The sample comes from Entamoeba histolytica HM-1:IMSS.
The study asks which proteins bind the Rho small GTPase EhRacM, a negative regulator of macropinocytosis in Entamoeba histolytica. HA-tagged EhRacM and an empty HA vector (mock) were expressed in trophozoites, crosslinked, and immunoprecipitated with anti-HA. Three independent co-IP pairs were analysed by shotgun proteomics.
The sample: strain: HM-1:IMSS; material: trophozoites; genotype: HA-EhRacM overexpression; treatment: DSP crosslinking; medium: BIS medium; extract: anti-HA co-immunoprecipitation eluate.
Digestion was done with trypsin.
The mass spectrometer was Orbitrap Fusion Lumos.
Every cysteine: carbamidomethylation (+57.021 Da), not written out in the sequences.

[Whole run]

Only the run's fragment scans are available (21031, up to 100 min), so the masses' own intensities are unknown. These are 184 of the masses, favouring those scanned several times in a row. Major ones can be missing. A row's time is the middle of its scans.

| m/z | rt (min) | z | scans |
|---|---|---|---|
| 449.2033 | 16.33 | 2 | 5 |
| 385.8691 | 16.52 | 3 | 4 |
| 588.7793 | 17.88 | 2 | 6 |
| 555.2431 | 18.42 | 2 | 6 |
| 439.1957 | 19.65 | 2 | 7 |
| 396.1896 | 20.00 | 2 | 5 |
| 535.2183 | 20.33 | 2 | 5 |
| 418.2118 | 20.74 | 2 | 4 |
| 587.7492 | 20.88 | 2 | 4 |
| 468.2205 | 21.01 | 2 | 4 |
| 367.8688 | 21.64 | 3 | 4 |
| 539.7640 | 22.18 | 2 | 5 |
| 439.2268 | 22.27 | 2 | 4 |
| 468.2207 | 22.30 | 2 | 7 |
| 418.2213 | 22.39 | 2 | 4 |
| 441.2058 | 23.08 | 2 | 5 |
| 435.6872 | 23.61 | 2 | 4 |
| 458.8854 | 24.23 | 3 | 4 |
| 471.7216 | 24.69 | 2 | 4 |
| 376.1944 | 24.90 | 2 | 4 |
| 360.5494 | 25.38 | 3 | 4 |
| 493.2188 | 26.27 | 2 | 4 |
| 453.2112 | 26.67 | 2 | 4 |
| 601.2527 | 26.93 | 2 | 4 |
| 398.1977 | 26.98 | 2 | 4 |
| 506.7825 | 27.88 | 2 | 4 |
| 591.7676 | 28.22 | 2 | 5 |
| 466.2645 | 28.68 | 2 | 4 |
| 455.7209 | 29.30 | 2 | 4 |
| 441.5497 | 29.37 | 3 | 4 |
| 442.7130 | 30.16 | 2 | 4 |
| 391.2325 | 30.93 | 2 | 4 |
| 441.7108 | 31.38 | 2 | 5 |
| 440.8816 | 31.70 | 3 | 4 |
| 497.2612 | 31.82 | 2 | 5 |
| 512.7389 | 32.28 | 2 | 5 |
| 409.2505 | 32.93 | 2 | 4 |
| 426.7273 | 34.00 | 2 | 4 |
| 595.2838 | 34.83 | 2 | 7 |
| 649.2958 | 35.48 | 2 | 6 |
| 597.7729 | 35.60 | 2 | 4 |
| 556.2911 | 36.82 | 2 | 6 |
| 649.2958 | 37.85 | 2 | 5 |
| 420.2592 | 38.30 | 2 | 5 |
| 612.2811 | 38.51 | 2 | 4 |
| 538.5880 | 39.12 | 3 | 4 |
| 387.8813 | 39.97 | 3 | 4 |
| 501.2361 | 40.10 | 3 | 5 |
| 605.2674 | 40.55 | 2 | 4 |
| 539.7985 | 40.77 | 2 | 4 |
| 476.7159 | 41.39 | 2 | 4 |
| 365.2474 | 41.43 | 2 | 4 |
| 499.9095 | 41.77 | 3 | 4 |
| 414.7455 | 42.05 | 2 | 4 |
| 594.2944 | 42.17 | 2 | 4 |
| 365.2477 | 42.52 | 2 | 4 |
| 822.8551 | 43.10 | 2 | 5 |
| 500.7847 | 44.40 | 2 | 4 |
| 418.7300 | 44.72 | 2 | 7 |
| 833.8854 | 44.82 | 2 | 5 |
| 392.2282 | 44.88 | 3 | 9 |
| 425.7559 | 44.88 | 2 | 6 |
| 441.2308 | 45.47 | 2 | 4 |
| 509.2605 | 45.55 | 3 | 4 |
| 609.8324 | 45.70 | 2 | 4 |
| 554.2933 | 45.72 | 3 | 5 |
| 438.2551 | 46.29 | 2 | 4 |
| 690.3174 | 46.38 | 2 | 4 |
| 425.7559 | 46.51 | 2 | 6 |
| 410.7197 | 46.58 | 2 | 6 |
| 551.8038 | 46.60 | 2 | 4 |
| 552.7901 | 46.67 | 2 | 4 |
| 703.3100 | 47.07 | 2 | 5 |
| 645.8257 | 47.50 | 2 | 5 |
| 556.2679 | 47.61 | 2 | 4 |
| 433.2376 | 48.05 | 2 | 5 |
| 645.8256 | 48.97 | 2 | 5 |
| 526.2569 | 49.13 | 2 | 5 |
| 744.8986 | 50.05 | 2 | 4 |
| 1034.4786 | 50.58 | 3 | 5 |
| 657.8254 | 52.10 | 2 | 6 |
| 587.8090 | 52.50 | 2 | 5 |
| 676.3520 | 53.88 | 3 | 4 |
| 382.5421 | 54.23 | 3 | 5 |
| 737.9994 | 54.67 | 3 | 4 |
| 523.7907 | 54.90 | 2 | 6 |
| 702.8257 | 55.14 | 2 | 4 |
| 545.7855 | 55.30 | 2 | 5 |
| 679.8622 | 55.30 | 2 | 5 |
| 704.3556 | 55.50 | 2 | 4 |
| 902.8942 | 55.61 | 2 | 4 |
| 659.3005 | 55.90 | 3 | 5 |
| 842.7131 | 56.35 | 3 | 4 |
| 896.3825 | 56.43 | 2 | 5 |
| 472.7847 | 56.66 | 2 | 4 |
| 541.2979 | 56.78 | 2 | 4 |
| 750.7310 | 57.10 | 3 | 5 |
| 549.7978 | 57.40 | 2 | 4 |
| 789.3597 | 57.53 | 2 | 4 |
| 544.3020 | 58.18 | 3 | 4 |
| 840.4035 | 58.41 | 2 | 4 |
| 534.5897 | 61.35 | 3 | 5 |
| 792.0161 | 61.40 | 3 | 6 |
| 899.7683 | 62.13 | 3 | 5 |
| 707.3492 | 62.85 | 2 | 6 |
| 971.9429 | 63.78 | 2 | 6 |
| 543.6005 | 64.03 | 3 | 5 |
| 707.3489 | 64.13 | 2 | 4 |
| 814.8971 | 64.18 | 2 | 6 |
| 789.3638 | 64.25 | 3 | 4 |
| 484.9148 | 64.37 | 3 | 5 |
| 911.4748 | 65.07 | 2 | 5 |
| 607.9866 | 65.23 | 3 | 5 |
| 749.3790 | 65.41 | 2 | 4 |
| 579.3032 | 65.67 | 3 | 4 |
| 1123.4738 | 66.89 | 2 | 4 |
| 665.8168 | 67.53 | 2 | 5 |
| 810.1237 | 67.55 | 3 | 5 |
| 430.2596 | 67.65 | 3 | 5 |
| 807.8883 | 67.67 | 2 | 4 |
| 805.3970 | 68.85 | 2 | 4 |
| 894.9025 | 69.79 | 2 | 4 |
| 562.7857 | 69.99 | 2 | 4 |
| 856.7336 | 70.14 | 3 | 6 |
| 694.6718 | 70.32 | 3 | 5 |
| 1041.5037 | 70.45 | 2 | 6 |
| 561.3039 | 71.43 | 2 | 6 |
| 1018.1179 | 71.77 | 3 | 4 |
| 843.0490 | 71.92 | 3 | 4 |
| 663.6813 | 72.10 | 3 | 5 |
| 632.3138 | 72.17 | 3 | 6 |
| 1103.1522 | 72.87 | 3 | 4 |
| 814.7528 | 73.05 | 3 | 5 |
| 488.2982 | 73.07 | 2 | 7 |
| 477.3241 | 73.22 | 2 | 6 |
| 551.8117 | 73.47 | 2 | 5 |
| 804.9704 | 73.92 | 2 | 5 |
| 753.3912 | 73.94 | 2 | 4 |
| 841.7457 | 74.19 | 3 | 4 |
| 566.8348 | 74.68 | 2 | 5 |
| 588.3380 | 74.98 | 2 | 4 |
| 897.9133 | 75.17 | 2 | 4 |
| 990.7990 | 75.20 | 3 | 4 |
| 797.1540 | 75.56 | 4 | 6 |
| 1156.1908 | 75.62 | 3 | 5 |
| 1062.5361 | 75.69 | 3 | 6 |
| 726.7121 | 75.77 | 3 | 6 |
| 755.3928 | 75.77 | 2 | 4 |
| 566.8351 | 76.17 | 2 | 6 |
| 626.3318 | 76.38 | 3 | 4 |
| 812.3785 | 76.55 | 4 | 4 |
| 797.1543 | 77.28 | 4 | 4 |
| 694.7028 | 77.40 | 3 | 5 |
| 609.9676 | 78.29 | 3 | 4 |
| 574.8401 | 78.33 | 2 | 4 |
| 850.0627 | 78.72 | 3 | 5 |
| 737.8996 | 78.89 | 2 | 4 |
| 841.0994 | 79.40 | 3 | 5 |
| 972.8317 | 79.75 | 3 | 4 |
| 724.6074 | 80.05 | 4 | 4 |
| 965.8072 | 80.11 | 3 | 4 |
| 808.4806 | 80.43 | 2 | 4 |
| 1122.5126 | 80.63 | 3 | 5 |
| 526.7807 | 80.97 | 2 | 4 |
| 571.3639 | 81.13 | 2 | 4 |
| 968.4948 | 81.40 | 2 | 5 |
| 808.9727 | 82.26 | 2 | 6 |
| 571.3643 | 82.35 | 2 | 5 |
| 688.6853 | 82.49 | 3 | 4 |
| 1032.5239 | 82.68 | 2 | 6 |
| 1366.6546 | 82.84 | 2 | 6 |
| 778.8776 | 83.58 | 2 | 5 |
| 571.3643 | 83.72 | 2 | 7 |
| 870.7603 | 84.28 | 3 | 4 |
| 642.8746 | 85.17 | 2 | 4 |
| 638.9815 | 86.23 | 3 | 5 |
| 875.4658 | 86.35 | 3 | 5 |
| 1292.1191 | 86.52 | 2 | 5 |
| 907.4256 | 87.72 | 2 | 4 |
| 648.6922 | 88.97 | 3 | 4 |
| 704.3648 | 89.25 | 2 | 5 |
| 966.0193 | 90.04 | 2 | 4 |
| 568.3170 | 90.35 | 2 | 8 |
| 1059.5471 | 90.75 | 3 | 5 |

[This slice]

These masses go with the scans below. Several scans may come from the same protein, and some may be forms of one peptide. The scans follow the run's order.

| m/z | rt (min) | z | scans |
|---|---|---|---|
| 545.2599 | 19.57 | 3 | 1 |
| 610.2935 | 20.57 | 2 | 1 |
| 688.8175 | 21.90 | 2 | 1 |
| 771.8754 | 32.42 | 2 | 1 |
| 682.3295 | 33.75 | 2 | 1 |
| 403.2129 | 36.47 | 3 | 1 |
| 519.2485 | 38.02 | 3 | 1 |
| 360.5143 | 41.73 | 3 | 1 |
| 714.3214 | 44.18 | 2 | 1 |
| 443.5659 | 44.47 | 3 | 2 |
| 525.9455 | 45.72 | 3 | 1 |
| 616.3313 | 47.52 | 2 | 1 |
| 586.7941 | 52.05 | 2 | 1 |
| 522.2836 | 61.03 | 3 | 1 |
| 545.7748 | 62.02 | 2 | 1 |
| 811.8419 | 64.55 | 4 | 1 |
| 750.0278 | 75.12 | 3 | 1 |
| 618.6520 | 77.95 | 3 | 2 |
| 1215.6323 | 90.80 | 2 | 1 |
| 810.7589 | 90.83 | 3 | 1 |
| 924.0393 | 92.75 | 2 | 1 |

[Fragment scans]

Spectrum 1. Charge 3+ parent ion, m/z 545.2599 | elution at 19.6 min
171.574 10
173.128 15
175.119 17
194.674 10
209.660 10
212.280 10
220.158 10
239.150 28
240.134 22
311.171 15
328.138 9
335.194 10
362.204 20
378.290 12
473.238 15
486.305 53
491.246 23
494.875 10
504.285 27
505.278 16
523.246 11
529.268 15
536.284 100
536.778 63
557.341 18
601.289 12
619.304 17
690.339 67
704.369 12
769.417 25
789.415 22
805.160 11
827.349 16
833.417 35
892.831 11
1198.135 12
Ions assigned: 362.204 = y3 +SQK | 491.246 = y4 +E | 619.304 = y5 +Q | 690.339 = y6 +A | 789.415 = y7 +V | 473.238 = y4-H2O | 601.289 = y5-H2O | 240.134 = b2-H2O | 311.171 = b3-H2O | 328.138 = b6-H2O++ | 827.349 = b8-H2O
Top hit: EKADNDATVAQESQK 0.90
From: TolA-like protein, putative (EHI_052780, C4M3R7)

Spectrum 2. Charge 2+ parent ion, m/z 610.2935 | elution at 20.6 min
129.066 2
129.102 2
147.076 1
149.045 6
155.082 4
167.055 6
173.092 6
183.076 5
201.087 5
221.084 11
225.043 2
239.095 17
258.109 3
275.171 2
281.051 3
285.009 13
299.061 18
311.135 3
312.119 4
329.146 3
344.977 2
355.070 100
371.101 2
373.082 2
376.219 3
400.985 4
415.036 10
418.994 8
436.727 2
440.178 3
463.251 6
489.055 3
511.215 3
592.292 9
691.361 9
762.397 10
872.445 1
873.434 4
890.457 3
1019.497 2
Ions assigned: 275.171 = y2 +QK | 376.219 = y3 +T | 463.251 = y4 +S | 592.292 = y5 +E | 691.361 = y6 +V | 762.397 = y7 +A | 890.457 = y8 +Q | 1019.497 = y9 +E | 201.087 = b2 +EA | 129.102 = y1-H2O | 872.445 = y8-H2O | 873.434 = y8-NH3 | 436.727 = y8-H2O++ | 183.076 = b2-H2O | 312.119 = b3-H2O | 440.178 = b4-H2O | 511.215 = b5-H2O | 173.092 = a2 | 311.135 = internal-AEQ-H2O | 329.146 = internal-AEQ
Top hit: EAEQAVESTQK 0.99
From: TolA-like protein, putative (EHI_052780, C4M3R7)

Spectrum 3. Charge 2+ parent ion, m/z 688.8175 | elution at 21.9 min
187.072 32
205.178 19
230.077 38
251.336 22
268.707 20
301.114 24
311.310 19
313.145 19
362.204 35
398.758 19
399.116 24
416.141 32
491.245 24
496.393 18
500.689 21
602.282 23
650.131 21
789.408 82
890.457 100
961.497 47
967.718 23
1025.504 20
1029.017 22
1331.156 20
Relative to scan 1, the neutral mass is about 257.14 Da lighter. Recurring here: scan 1's y3, y4 and y7.
Ions assigned: 362.204 = y3 +SQK | 491.245 = y4 +E | 789.408 = y7 +VAQ | 890.457 = y8 +T | 961.497 = y9 +A | 187.072 = b2 +AD | 301.114 = b3 +N | 416.141 = b4 +D | 602.282 = y5-NH3 | 399.116 = b4-NH3 | 230.077 = internal-DN
Top hit: ADNDATVAQESQK 0.99
From: TolA-like protein, putative (EHI_052780, C4M3R7)

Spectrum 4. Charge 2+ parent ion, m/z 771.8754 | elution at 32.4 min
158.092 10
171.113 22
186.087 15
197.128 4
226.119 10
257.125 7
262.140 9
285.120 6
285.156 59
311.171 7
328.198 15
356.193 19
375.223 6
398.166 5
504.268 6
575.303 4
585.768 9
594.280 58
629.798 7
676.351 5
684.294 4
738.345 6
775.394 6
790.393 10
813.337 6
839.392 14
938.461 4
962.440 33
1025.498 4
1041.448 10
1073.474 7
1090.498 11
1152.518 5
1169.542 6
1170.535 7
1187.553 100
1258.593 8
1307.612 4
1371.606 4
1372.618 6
Ions assigned: 262.140 = y2 +DK | 375.223 = y3 +L | 504.268 = y4 +E | 575.303 = y5 +A | 676.351 = y6 +T | 790.393 = y7 +N | 962.440 = y9 +GD | 1090.498 = y10 +Q | 1187.553 = y11 +P | 594.280 = y11++ | 1258.593 = y12 +A | 629.798 = y12++ | 171.113 = b2 +VA | 285.156 = b3 +N | 356.193 = b4 +A | 1073.474 = y10-NH3 | 1169.542 = y11-H2O | 1170.535 = y11-NH3 | 585.768 = y11-NH3++ | 328.198 = a4 | 158.092 = internal-AN-CO | 186.087 = internal-AN | 226.119 = internal-PQ | 257.125 = internal-ANA | 398.166 = internal-PQGD
Top hit: VANAPQGDNTAELDK 0.99
From: TolA-like protein, putative (EHI_052780, C4M3R7)

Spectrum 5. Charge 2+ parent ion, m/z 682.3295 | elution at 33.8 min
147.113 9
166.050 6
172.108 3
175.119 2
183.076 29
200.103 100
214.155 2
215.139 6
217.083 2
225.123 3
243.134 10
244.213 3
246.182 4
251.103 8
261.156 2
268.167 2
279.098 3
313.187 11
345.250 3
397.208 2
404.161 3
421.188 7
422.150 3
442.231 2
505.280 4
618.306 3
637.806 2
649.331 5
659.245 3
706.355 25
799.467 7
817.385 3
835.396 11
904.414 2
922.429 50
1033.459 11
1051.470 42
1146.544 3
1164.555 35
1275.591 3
Ions assigned: 147.113 = y1 +K | 246.182 = y2 +V | 345.250 = y3 +V | 505.280 = y4 +C | 649.331 = y6 +GS | 706.355 = y7 +G | 835.396 = y8 +E | 922.429 = y9 +S | 1051.470 = y10 +E | 1164.555 = y11 +I | 200.103 = b2 +AQ | 313.187 = b3 +I | 442.231 = b4 +E | 817.385 = y8-H2O | 904.414 = y9-H2O | 1033.459 = y10-H2O | 1146.544 = y11-H2O | 1275.591 = y12-NH3 | 637.806 = y12-H2O++ | 183.076 = b2-NH3 | 172.108 = a2 | 215.139 = internal-IE-CO | 217.083 = internal-ES | 225.123 = internal-IE-H2O | 243.134 = internal-IE | 404.161 = internal-GSCV
Top hit: AQIESEGGSCVVK 0.99
From: Eukaryotic translation initiation factor 2 alpha subunit, putative (EHI_005100, C4M0A4)

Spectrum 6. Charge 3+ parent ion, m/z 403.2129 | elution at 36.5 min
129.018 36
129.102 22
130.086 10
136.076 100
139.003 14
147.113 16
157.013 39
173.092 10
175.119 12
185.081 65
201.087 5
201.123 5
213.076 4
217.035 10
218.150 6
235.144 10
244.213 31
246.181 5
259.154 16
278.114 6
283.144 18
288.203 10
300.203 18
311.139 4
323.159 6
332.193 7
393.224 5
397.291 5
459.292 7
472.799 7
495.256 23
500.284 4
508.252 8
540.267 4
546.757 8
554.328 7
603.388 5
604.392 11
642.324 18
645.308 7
Ions assigned: 175.119 = y1 +R | 393.224 = y3 +AF | 508.252 = y4 +D | 645.308 = y5 +H | 323.159 = y5++ | 540.267 = y9++ | 136.076 = imm Y
Top hit: KYGTLHDAFR 0.99
From: Eukaryotic translation initiation factor 2 alpha subunit, putative (EHI_005100, C4M0A4)

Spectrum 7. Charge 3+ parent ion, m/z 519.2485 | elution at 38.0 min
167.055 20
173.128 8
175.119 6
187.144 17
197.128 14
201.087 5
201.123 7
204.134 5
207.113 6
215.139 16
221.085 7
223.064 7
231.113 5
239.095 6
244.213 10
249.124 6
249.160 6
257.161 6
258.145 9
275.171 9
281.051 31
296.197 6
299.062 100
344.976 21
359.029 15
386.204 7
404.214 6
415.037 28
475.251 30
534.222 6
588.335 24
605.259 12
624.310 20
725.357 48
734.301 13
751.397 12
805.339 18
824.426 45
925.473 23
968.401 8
Ions assigned: 275.171 = y2 +QK | 404.214 = y3 +E | 475.251 = y4 +A | 588.335 = y5 +L | 751.397 = y6 +Y | 534.222 = b4 | 605.259 = b5 +A | 734.301 = b6 +E | 805.339 = b7 +A | 968.401 = b8 +Y | 257.161 = y2-H2O | 258.145 = y2-NH3 | 386.204 = y3-H2O
Top hit: KM(+15.99)EEAEAYLAEQK 0.99
From: TolA-like protein, putative (EHI_052780, C4M3R7)
Probably co-isolated: ITVTSAYQR (2+, m/z 519.78): 175.119 = y1 | 215.139 = b2 | 624.310 = y5 | 725.357 = y6 | 824.426 = y7 | 925.473 = y8

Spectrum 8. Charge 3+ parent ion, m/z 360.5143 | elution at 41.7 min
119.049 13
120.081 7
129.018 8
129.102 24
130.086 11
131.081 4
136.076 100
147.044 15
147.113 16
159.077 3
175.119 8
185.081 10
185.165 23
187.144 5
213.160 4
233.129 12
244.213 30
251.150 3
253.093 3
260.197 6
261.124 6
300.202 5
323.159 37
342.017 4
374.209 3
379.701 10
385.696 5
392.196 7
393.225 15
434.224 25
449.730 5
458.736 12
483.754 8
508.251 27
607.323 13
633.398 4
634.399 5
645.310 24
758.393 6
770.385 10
Relative to scan 6, this peptide measures about 128.10 Da lighter. The peaks in common include scan 6's y1, y3, y4, y5 and y5++.
Ions assigned: 175.119 = y1 +R | 393.225 = y3 +AF | 508.251 = y4 +D | 645.310 = y5 +H | 323.159 = y5++ | 758.393 = y6 +L | 379.701 = y6++ | 458.736 = y8++ +GT | 449.730 = y8-H2O++ | 131.081 = internal-GT-CO | 159.077 = internal-GT | 251.150 = internal-LH | 253.093 = internal-HD | 120.081 = imm F | 136.076 = imm Y
Top hit: YGTLHDAFR 0.99
From: Eukaryotic translation initiation factor 2 alpha subunit, putative (EHI_005100, C4M0A4)

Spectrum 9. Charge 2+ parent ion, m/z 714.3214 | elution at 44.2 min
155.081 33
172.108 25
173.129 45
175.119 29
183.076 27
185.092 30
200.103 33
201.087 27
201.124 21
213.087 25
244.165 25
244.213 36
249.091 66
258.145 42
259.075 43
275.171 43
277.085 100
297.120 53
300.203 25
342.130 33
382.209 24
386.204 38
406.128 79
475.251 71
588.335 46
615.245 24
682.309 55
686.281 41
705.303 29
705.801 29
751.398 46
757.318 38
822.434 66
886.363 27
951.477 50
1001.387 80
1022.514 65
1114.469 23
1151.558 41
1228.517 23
Against scan 7, the neutral mass is about 128.10 Da lighter. The peaks in common include scan 7's y2, y4, y5 and y6. Moved by the same mass: scan 7's b4 to 406.128 (b3 here).
Ions assigned: 275.171 = y2 +QK | 475.251 = y4 +AE | 588.335 = y5 +L | 751.398 = y6 +Y | 822.434 = y7 +A | 951.477 = y8 +E | 1022.514 = y9 +A | 1151.558 = y10 +E | 277.085 = b2 +M(+15.99)E | 406.128 = b3 +E | 258.145 = y2-NH3 | 386.204 = y3-H2O | 213.087 = b2-CH4SO | 259.075 = b2-H2O | 342.130 = b3-CH4SO | 249.091 = a2 | 183.076 = internal-EA-H2O | 201.087 = internal-EA
Top hit: M(+15.99)EEAEAYLAEQK 0.99
From: TolA-like protein, putative (EHI_052780, C4M3R7)

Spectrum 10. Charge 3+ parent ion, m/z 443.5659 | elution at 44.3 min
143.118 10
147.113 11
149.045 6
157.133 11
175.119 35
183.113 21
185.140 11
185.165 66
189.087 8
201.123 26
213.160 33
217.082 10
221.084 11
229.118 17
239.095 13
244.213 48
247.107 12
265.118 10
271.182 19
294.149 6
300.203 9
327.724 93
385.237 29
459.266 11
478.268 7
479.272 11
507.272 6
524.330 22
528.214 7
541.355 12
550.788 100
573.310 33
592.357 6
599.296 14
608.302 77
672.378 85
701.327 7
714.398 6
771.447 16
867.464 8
Ions assigned: 175.119 = y1 +R | 541.355 = y4 +PLR | 271.182 = y4++ | 327.724 = y5++ +L | 385.237 = y6++ +D | 507.272 = y8++ +ED | 550.788 = y9++ +S | 608.302 = y10++ +D | 229.118 = b2 +LD | 524.330 = y4-NH3 | 867.464 = y7-NH3 | 599.296 = y10-H2O++ | 201.123 = a2 | 189.087 = internal-SE-CO | 217.082 = internal-SE
Top hit: LDSEDDLPLRR 0.99
From: TolA-like protein, putative (EHI_052780, C4M3R7)
Probably co-isolated: IVVNLNGR (2+, m/z 442.77): 213.160 = b2 | 459.266 = y4 | 573.310 = y5 | 672.378 = y6 | 771.447 = y7

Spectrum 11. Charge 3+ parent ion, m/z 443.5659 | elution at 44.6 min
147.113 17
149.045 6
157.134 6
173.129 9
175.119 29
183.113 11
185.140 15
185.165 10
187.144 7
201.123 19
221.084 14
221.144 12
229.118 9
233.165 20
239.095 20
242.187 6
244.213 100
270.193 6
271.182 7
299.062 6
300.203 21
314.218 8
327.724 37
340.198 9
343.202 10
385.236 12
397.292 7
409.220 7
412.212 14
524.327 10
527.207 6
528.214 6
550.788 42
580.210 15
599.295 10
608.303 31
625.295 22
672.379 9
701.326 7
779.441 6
Same precursor as scan 10 and at about the same time. The peaks in common include that scan's b2, y1, y4++, y5++, y6++, y9++ and y10++.
Ions assigned: 175.119 = y1 +R | 271.182 = y4++ +PLR | 327.724 = y5++ +L | 385.236 = y6++ +D | 550.788 = y9++ +SED | 608.303 = y10++ +D | 229.118 = b2 +LD | 524.327 = y4-NH3 | 599.295 = y10-H2O++ | 201.123 = a2
Top hit: LDSEDDLPLRR 0.99
From: TolA-like protein, putative (EHI_052780, C4M3R7)

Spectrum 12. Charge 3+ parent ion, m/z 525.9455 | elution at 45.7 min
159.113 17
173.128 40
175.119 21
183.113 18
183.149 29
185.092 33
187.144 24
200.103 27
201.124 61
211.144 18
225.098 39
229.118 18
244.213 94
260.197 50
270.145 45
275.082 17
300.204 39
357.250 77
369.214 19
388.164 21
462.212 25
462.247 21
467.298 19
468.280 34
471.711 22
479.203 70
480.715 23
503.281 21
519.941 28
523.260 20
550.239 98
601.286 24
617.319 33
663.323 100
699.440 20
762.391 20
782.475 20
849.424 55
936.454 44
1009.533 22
Ions assigned: 260.197 = y2 +LK | 357.250 = y3 +P | 699.440 = y6 +TIQ | 1009.533 = y8 +YM(+15.99) | 617.319 = y10++ +SH | 467.298 = y4-H2O | 468.280 = y4-NH3 | 782.475 = y7-CH4SO | 480.715 = b8-H2O++ | 601.286 = b10-H2O++ | 519.941 = precursor-H2O+++ | 388.164 = internal-SHY
Top hit: QTISHYM(+15.99)TIQPLK 0.90
From: Eukaryotic translation initiation factor 2 alpha subunit, putative (EHI_005100, C4M0A4)

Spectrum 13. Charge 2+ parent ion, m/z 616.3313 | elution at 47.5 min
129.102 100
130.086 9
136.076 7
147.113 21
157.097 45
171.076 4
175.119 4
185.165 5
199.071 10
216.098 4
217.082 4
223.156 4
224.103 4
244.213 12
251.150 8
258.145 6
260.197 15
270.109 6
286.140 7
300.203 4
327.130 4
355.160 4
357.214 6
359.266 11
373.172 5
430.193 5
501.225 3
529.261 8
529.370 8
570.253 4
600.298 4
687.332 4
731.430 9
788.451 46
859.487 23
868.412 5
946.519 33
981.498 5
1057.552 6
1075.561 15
Ions assigned: 147.113 = y1 +K | 260.197 = y2 +I | 359.266 = y3 +V | 529.370 = y5 +GL | 731.430 = y7 +DS | 788.451 = y8 +G | 859.487 = y9 +A | 946.519 = y10 +S | 1075.561 = y11 +E | 157.097 = b2 +GV | 286.140 = b3 +E | 373.172 = b4 +S | 501.225 = b6 +AG | 130.086 = y1-NH3 | 357.214 = y7-H2O++ | 1057.552 = y11-H2O | 355.160 = b4-H2O | 129.102 = a2 | 258.145 = a3 | 199.071 = internal-ES-H2O | 216.098 = internal-SAG | 217.082 = internal-ES
Top hit: GVESAGDSGLVIK 0.99
From: Eukaryotic translation initiation factor 2 alpha subunit, putative (EHI_005100, C4M0A4)

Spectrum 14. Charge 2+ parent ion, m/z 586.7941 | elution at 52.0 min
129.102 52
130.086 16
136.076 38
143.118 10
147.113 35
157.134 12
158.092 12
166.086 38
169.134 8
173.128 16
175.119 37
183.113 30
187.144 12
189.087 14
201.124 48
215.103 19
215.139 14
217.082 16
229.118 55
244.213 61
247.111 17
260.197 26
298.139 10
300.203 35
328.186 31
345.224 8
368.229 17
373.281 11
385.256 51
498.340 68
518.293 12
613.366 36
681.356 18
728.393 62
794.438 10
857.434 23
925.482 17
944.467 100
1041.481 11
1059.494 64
Relative to scan 10, this peptide measures about 156.10 Da lighter. Shared peaks include that scan's b2 and y1. Shifted by that mass: that scan's y4 to 385.256 (y3 here).
Ions assigned: 175.119 = y1 +R | 385.256 = y3 +PL | 498.340 = y4 +L | 613.366 = y5 +D | 728.393 = y6 +D | 857.434 = y7 +E | 944.467 = y8 +S | 1059.494 = y9 +D | 229.118 = b2 +LD | 158.092 = y1-NH3 | 368.229 = y3-NH3 | 1041.481 = y9-H2O | 298.139 = b3-H2O | 201.124 = a2 | 189.087 = internal-SE-CO | 217.082 = internal-SE
Top hit: LDSEDDLPLR 0.99
From: TolA-like protein, putative (EHI_052780, C4M3R7)

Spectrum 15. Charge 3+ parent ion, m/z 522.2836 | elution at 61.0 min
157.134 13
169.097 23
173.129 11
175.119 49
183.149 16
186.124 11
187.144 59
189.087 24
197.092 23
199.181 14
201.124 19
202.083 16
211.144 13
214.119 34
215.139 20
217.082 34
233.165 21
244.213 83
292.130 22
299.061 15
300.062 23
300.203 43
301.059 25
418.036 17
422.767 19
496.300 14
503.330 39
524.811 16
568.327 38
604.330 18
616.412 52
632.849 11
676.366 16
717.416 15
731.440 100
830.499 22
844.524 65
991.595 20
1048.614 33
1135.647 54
Ions assigned: 175.119 = y1 +R | 503.330 = y4 +SLK | 616.412 = y5 +L | 731.440 = y6 +D | 844.524 = y7 +I | 422.767 = y7++ | 991.595 = y8 +F | 496.300 = y8++ | 1048.614 = y9 +G | 524.811 = y9++ | 1135.647 = y10 +S | 568.327 = y10++ | 632.849 = y11++ +E | 676.366 = y12++ +S | 214.119 = b2 +VN | 197.092 = b2-NH3 | 186.124 = a2 | 173.129 = internal-LS-CO | 189.087 = internal-SE-CO | 201.124 = internal-LS | 202.083 = internal-NS | 217.082 = internal-SE | 292.130 = internal-SGF
Top hit: VNSESGFIDLSLKR 0.99
From: Eukaryotic translation initiation factor 2 alpha subunit, putative (EHI_005100, C4M0A4)

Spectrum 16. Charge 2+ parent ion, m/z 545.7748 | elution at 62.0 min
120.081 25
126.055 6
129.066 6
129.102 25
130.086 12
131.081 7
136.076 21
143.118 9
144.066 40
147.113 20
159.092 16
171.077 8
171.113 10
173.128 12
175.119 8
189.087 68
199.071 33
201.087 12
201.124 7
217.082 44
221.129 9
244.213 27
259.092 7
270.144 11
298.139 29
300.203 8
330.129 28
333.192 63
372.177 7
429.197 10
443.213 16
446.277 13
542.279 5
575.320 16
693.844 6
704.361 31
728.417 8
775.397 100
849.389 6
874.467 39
Ions assigned: 147.113 = y1 +K | 333.192 = y2 +W | 446.277 = y3 +I | 575.320 = y4 +E | 704.361 = y5 +E | 775.397 = y6 +A | 874.467 = y7 +V | 217.082 = b2 +DT | 129.102 = y1-H2O | 130.086 = y1-NH3 | 199.071 = b2-H2O | 298.139 = b3-H2O | 189.087 = a2 | 143.118 = internal-VA-CO | 171.113 = internal-VA | 173.128 = internal-TV-CO | 201.087 = internal-AE | 201.124 = internal-TV | 259.092 = internal-EE | 330.129 = internal-AEE | 372.177 = internal-EEI | 429.197 = internal-VAEE | 443.213 = internal-AEEI | 159.092 = imm W
Top hit: DTVAEEIWK 0.99
From: TolA-like protein, putative (EHI_052780, C4M3R7)

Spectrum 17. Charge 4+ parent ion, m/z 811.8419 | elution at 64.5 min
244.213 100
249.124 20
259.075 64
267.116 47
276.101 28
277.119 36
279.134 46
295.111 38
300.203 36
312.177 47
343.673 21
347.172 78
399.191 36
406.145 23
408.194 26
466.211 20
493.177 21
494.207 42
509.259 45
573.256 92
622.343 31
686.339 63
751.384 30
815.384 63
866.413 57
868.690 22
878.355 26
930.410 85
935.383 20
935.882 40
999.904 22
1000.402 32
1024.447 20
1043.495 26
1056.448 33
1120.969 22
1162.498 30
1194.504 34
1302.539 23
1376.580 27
Ions assigned: 312.177 = y2 +HR | 573.256 = y4 +NM(+15.99) | 686.339 = y5 +L | 343.673 = y5++ | 815.384 = y6 +E | 408.194 = y6++ | 930.410 = y7 +D | 1043.495 = y8 +L | 999.904 = y16++ | 1056.448 = y17++ +I | 1120.969 = y18++ +E | 1194.504 = y19++ +F | 1302.539 = y21++ +SE | 868.690 = y21+++ | 347.172 = b3 +FAQ | 494.207 = b4 +M(+15.99) | 935.383 = b15++ | 509.259 = y4-CH4SO | 622.343 = y5-CH4SO | 751.384 = y6-CH4SO | 399.191 = y6-H2O++ | 866.413 = y7-CH4SO | 1024.447 = y17-CH4SO++ | 1162.498 = y19-CH4SO++ | 466.211 = a4 | 249.124 = internal-EF-CO | 267.116 = internal-M(+15.99)F-CO | 276.101 = internal-QM(+15.99) | 277.119 = internal-EF | 295.111 = internal-M(+15.99)F | 935.882 = b15++ 13C | 1000.402 = y16++ 13C
Top hit: FAQM(+15.99)FSEFEIENHENGCDLDELNM(+15.99)HR 0.99
From: TolA-like protein, putative (EHI_052780, C4M3R7)

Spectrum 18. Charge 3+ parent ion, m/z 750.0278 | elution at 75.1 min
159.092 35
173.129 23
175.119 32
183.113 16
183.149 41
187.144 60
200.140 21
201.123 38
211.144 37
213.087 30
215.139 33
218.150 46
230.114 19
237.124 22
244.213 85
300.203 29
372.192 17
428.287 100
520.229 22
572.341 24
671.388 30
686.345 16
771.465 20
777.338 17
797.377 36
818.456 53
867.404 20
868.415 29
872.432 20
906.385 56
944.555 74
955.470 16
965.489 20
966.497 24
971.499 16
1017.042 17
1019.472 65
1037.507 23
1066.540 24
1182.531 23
Ions assigned: 218.150 = y2 +AK | 428.287 = y4 +PL | 671.388 = y6 +GW | 818.456 = y7 +F | 965.489 = y8 +M(+15.99) | 1066.540 = y9 +T | 200.140 = b2 +KA | 777.338 = b7 | 906.385 = b8 +E | 1019.472 = b9 +L | 1182.531 = b10 +Y | 201.123 = y2-NH3 | 183.113 = b2-NH3 | 955.470 = b9-CH4SO | 183.149 = internal-PL-CO | 211.144 = internal-PL | 159.092 = imm W | 966.497 = y8 13C
Top hit: KADVSM(+15.99)EELYTM(+15.99)FGWPLAK 0.99
From: Eukaryotic translation initiation factor 2 alpha subunit, putative (EHI_005100, C4M0A4)

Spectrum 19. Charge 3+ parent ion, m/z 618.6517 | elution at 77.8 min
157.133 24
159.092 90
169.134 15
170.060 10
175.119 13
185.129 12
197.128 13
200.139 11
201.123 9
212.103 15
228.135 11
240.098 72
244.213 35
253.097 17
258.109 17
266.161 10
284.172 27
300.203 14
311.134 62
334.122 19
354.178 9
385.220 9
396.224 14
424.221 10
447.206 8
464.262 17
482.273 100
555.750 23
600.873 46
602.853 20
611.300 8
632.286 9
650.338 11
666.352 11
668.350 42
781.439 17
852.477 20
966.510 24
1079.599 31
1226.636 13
Ions assigned: 284.172 = y2 +HK | 385.220 = y3 +T | 482.273 = y4 +P | 668.350 = y5 +W | 781.439 = y6 +L | 852.477 = y7 +A | 966.510 = y8 +N | 1079.599 = y9 +L | 1226.636 = y10 +M(+15.99) | 258.109 = b2 +EQ | 266.161 = y2-H2O | 464.262 = y4-H2O | 650.338 = y5-H2O | 240.098 = b2-H2O | 311.134 = b3-H2O | 424.221 = b4-H2O | 157.133 = internal-AI-CO | 185.129 = internal-AI | 200.139 = internal-LN-CO | 228.135 = internal-LN | 334.122 = internal-WM(+15.99) | 447.206 = internal-IWM(+15.99) | 159.092 = imm W
Top hit: EQAIWM(+15.99)LNALWPTHK 0.99
From: TolA-like protein, putative (EHI_052780, C4M3R7)

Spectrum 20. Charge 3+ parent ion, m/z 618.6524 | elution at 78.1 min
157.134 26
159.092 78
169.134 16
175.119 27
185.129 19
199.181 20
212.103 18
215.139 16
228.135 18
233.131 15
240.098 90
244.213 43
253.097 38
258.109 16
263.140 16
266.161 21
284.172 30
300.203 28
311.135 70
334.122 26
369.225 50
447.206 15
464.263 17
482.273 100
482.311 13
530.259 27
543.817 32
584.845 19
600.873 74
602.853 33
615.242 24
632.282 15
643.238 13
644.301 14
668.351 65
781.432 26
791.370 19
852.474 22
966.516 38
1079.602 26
Same precursor as scan 19 and at about the same time. The peaks in common include scan 19's b2, y2, y4, y5, y6, y7, y8 and y9.
Ions assigned: 284.172 = y2 +HK | 482.273 = y4 +PT | 668.351 = y5 +W | 781.432 = y6 +L | 852.474 = y7 +A | 966.516 = y8 +N | 1079.602 = y9 +L | 258.109 = b2 +EQ | 266.161 = y2-H2O | 464.263 = y4-H2O | 240.098 = b2-H2O | 311.135 = b3-H2O | 157.134 = internal-AI-CO | 185.129 = internal-AI | 228.135 = internal-LN | 334.122 = internal-WM(+15.99) | 447.206 = internal-IWM(+15.99) | 159.092 = imm W
Top hit: EQAIWM(+15.99)LNALWPTHK 0.99
From: TolA-like protein, putative (EHI_052780, C4M3R7)

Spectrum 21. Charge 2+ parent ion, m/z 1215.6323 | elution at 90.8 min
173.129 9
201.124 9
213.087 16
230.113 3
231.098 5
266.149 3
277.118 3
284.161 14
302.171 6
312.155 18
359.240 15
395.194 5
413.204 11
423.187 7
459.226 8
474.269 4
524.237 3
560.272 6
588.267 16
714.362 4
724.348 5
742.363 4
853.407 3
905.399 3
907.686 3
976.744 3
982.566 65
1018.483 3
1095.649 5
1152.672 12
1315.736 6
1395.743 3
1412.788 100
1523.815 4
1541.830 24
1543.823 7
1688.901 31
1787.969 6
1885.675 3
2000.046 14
Ions assigned: 359.240 = y3 +ALR | 474.269 = y4 +D | 982.566 = y9 | 1095.649 = y10 +I | 1152.672 = y11 +G | 1315.736 = y12 +Y | 1412.788 = y13 +P | 1541.830 = y14 +E | 1688.901 = y15 +F | 1787.969 = y16 +V | 2000.046 = y18 +PD | 201.124 = b2 +SL | 302.171 = b3 +T | 742.363 = b7 | 1523.815 = y14-H2O | 284.161 = b3-H2O | 413.204 = b4-H2O | 724.348 = b7-H2O | 173.129 = a2 | 714.362 = a7 | 213.087 = internal-PD | 231.098 = internal-TE | 277.118 = internal-FE | 312.155 = internal-PDV | 459.226 = internal-PDVF | 588.267 = internal-PDVFE
Top hit: SLTEPDVFEPYGIPANILDALR 0.99
From: Eukaryotic translation initiation factor 2 alpha subunit, putative (EHI_005100, C4M0A4)

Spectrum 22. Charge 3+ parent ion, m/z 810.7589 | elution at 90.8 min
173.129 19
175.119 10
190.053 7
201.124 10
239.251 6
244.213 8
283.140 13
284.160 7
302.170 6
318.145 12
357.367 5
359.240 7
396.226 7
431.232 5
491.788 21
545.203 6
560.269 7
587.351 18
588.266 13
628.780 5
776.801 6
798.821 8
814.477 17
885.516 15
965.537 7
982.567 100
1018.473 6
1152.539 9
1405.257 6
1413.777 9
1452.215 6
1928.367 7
Same neutral mass as scan 21, in a different charge state and at about the same time. The peaks in common include that scan's b2, b3, y3 and y9.
Ions assigned: 175.119 = y1 +R | 359.240 = y3 +AL | 587.351 = y5 +LD | 814.477 = y7 +NI | 885.516 = y8 +A | 982.567 = y9 +P | 491.788 = y9++ | 201.124 = b2 +SL | 302.170 = b3 +T | 1018.473 = b9 | 965.537 = y9-NH3 | 284.160 = b3-H2O | 173.129 = a2 | 283.140 = internal-PAN | 318.145 = internal-PYG | 396.226 = internal-IPAN | 431.232 = internal-PYGI | 588.266 = internal-PDVFE
Top hit: SLTEPDVFEPYGIPANILDALR 0.90
From: Eukaryotic translation initiation factor 2 alpha subunit, putative (EHI_005100, C4M0A4)

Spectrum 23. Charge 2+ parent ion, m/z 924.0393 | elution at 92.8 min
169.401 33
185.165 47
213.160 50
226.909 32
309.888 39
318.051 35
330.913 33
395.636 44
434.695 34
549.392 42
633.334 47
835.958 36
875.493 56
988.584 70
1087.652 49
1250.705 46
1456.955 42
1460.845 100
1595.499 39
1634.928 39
Ions assigned: 875.493 = y7 | 988.584 = y8 +L | 1087.652 = y9 +V | 1250.705 = y10 +Y | 1460.845 = y12 +PL | 1634.928 = y14 +SS | 213.160 = b2 +LV | 185.165 = a2
Top hit: LVSSPLYVLFLTLPER 0.90
From: Eukaryotic translation initiation factor 2 alpha subunit, putative (EHI_005100, C4M0A4)

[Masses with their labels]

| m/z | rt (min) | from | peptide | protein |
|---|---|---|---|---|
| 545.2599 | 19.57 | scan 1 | EKADNDATVAQESQK | TolA-like protein, putative (C4M3R7) |
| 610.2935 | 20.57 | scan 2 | EAEQAVESTQK | TolA-like protein, putative (C4M3R7) |
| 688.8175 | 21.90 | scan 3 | ADNDATVAQESQK | TolA-like protein, putative (C4M3R7) |
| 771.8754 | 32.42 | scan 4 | VANAPQGDNTAELDK | TolA-like protein, putative (C4M3R7) |
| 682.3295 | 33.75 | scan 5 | AQIESEGGSCVVK | Eukaryotic translation initiation factor 2 alpha subunit, putative (C4M0A4) |
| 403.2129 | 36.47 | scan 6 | KYGTLHDAFR | Eukaryotic translation initiation factor 2 alpha subunit, putative (C4M0A4) |
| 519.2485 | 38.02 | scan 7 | KM(+15.99)EEAEAYLAEQK | TolA-like protein, putative (C4M3R7) |
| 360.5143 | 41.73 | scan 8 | YGTLHDAFR | Eukaryotic translation initiation factor 2 alpha subunit, putative (C4M0A4) |
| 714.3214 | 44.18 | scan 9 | M(+15.99)EEAEAYLAEQK | TolA-like protein, putative (C4M3R7) |
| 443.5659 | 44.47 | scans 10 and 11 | LDSEDDLPLRR | TolA-like protein, putative (C4M3R7) |
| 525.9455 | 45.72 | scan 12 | QTISHYM(+15.99)TIQPLK | Eukaryotic translation initiation factor 2 alpha subunit, putative (C4M0A4) |
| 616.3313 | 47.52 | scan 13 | GVESAGDSGLVIK | Eukaryotic translation initiation factor 2 alpha subunit, putative (C4M0A4) |
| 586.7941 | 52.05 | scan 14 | LDSEDDLPLR | TolA-like protein, putative (C4M3R7) |
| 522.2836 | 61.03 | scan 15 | VNSESGFIDLSLKR | Eukaryotic translation initiation factor 2 alpha subunit, putative (C4M0A4) |
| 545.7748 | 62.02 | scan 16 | DTVAEEIWK | TolA-like protein, putative (C4M3R7) |
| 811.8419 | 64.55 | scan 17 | FAQM(+15.99)FSEFEIENHENGCDLDELNM(+15.99)HR | TolA-like protein, putative (C4M3R7) |
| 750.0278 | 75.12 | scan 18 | KADVSM(+15.99)EELYTM(+15.99)FGWPLAK | Eukaryotic translation initiation factor 2 alpha subunit, putative (C4M0A4) |
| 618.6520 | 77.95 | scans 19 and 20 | EQAIWM(+15.99)LNALWPTHK | TolA-like protein, putative (C4M3R7) |
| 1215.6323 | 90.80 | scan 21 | SLTEPDVFEPYGIPANILDALR | Eukaryotic translation initiation factor 2 alpha subunit, putative (C4M0A4) |
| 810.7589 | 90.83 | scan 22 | SLTEPDVFEPYGIPANILDALR | Eukaryotic translation initiation factor 2 alpha subunit, putative (C4M0A4) |
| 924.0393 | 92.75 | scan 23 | LVSSPLYVLFLTLPER | Eukaryotic translation initiation factor 2 alpha subunit, putative (C4M0A4) |

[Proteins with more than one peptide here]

- Scans 1, 2, 3, 4, 7, 9, 10, 11, 14, 16, 17, 19 and 20: 11 peptides of TolA-like protein, putative (EHI_052780, C4M3R7). These scans cover residues 17-66, 112-126, 226-236, 260-274 and 282-305 of its 340 residues.
- Scans 5, 6, 8, 12, 13, 15, 18, 21, 22 and 23: 9 peptides of Eukaryotic translation initiation factor 2 alpha subunit, putative (EHI_005100, C4M0A4). These scans cover residues 82-95, 124-152, 154-188, 213-241 and 257-269 of its 299 residues.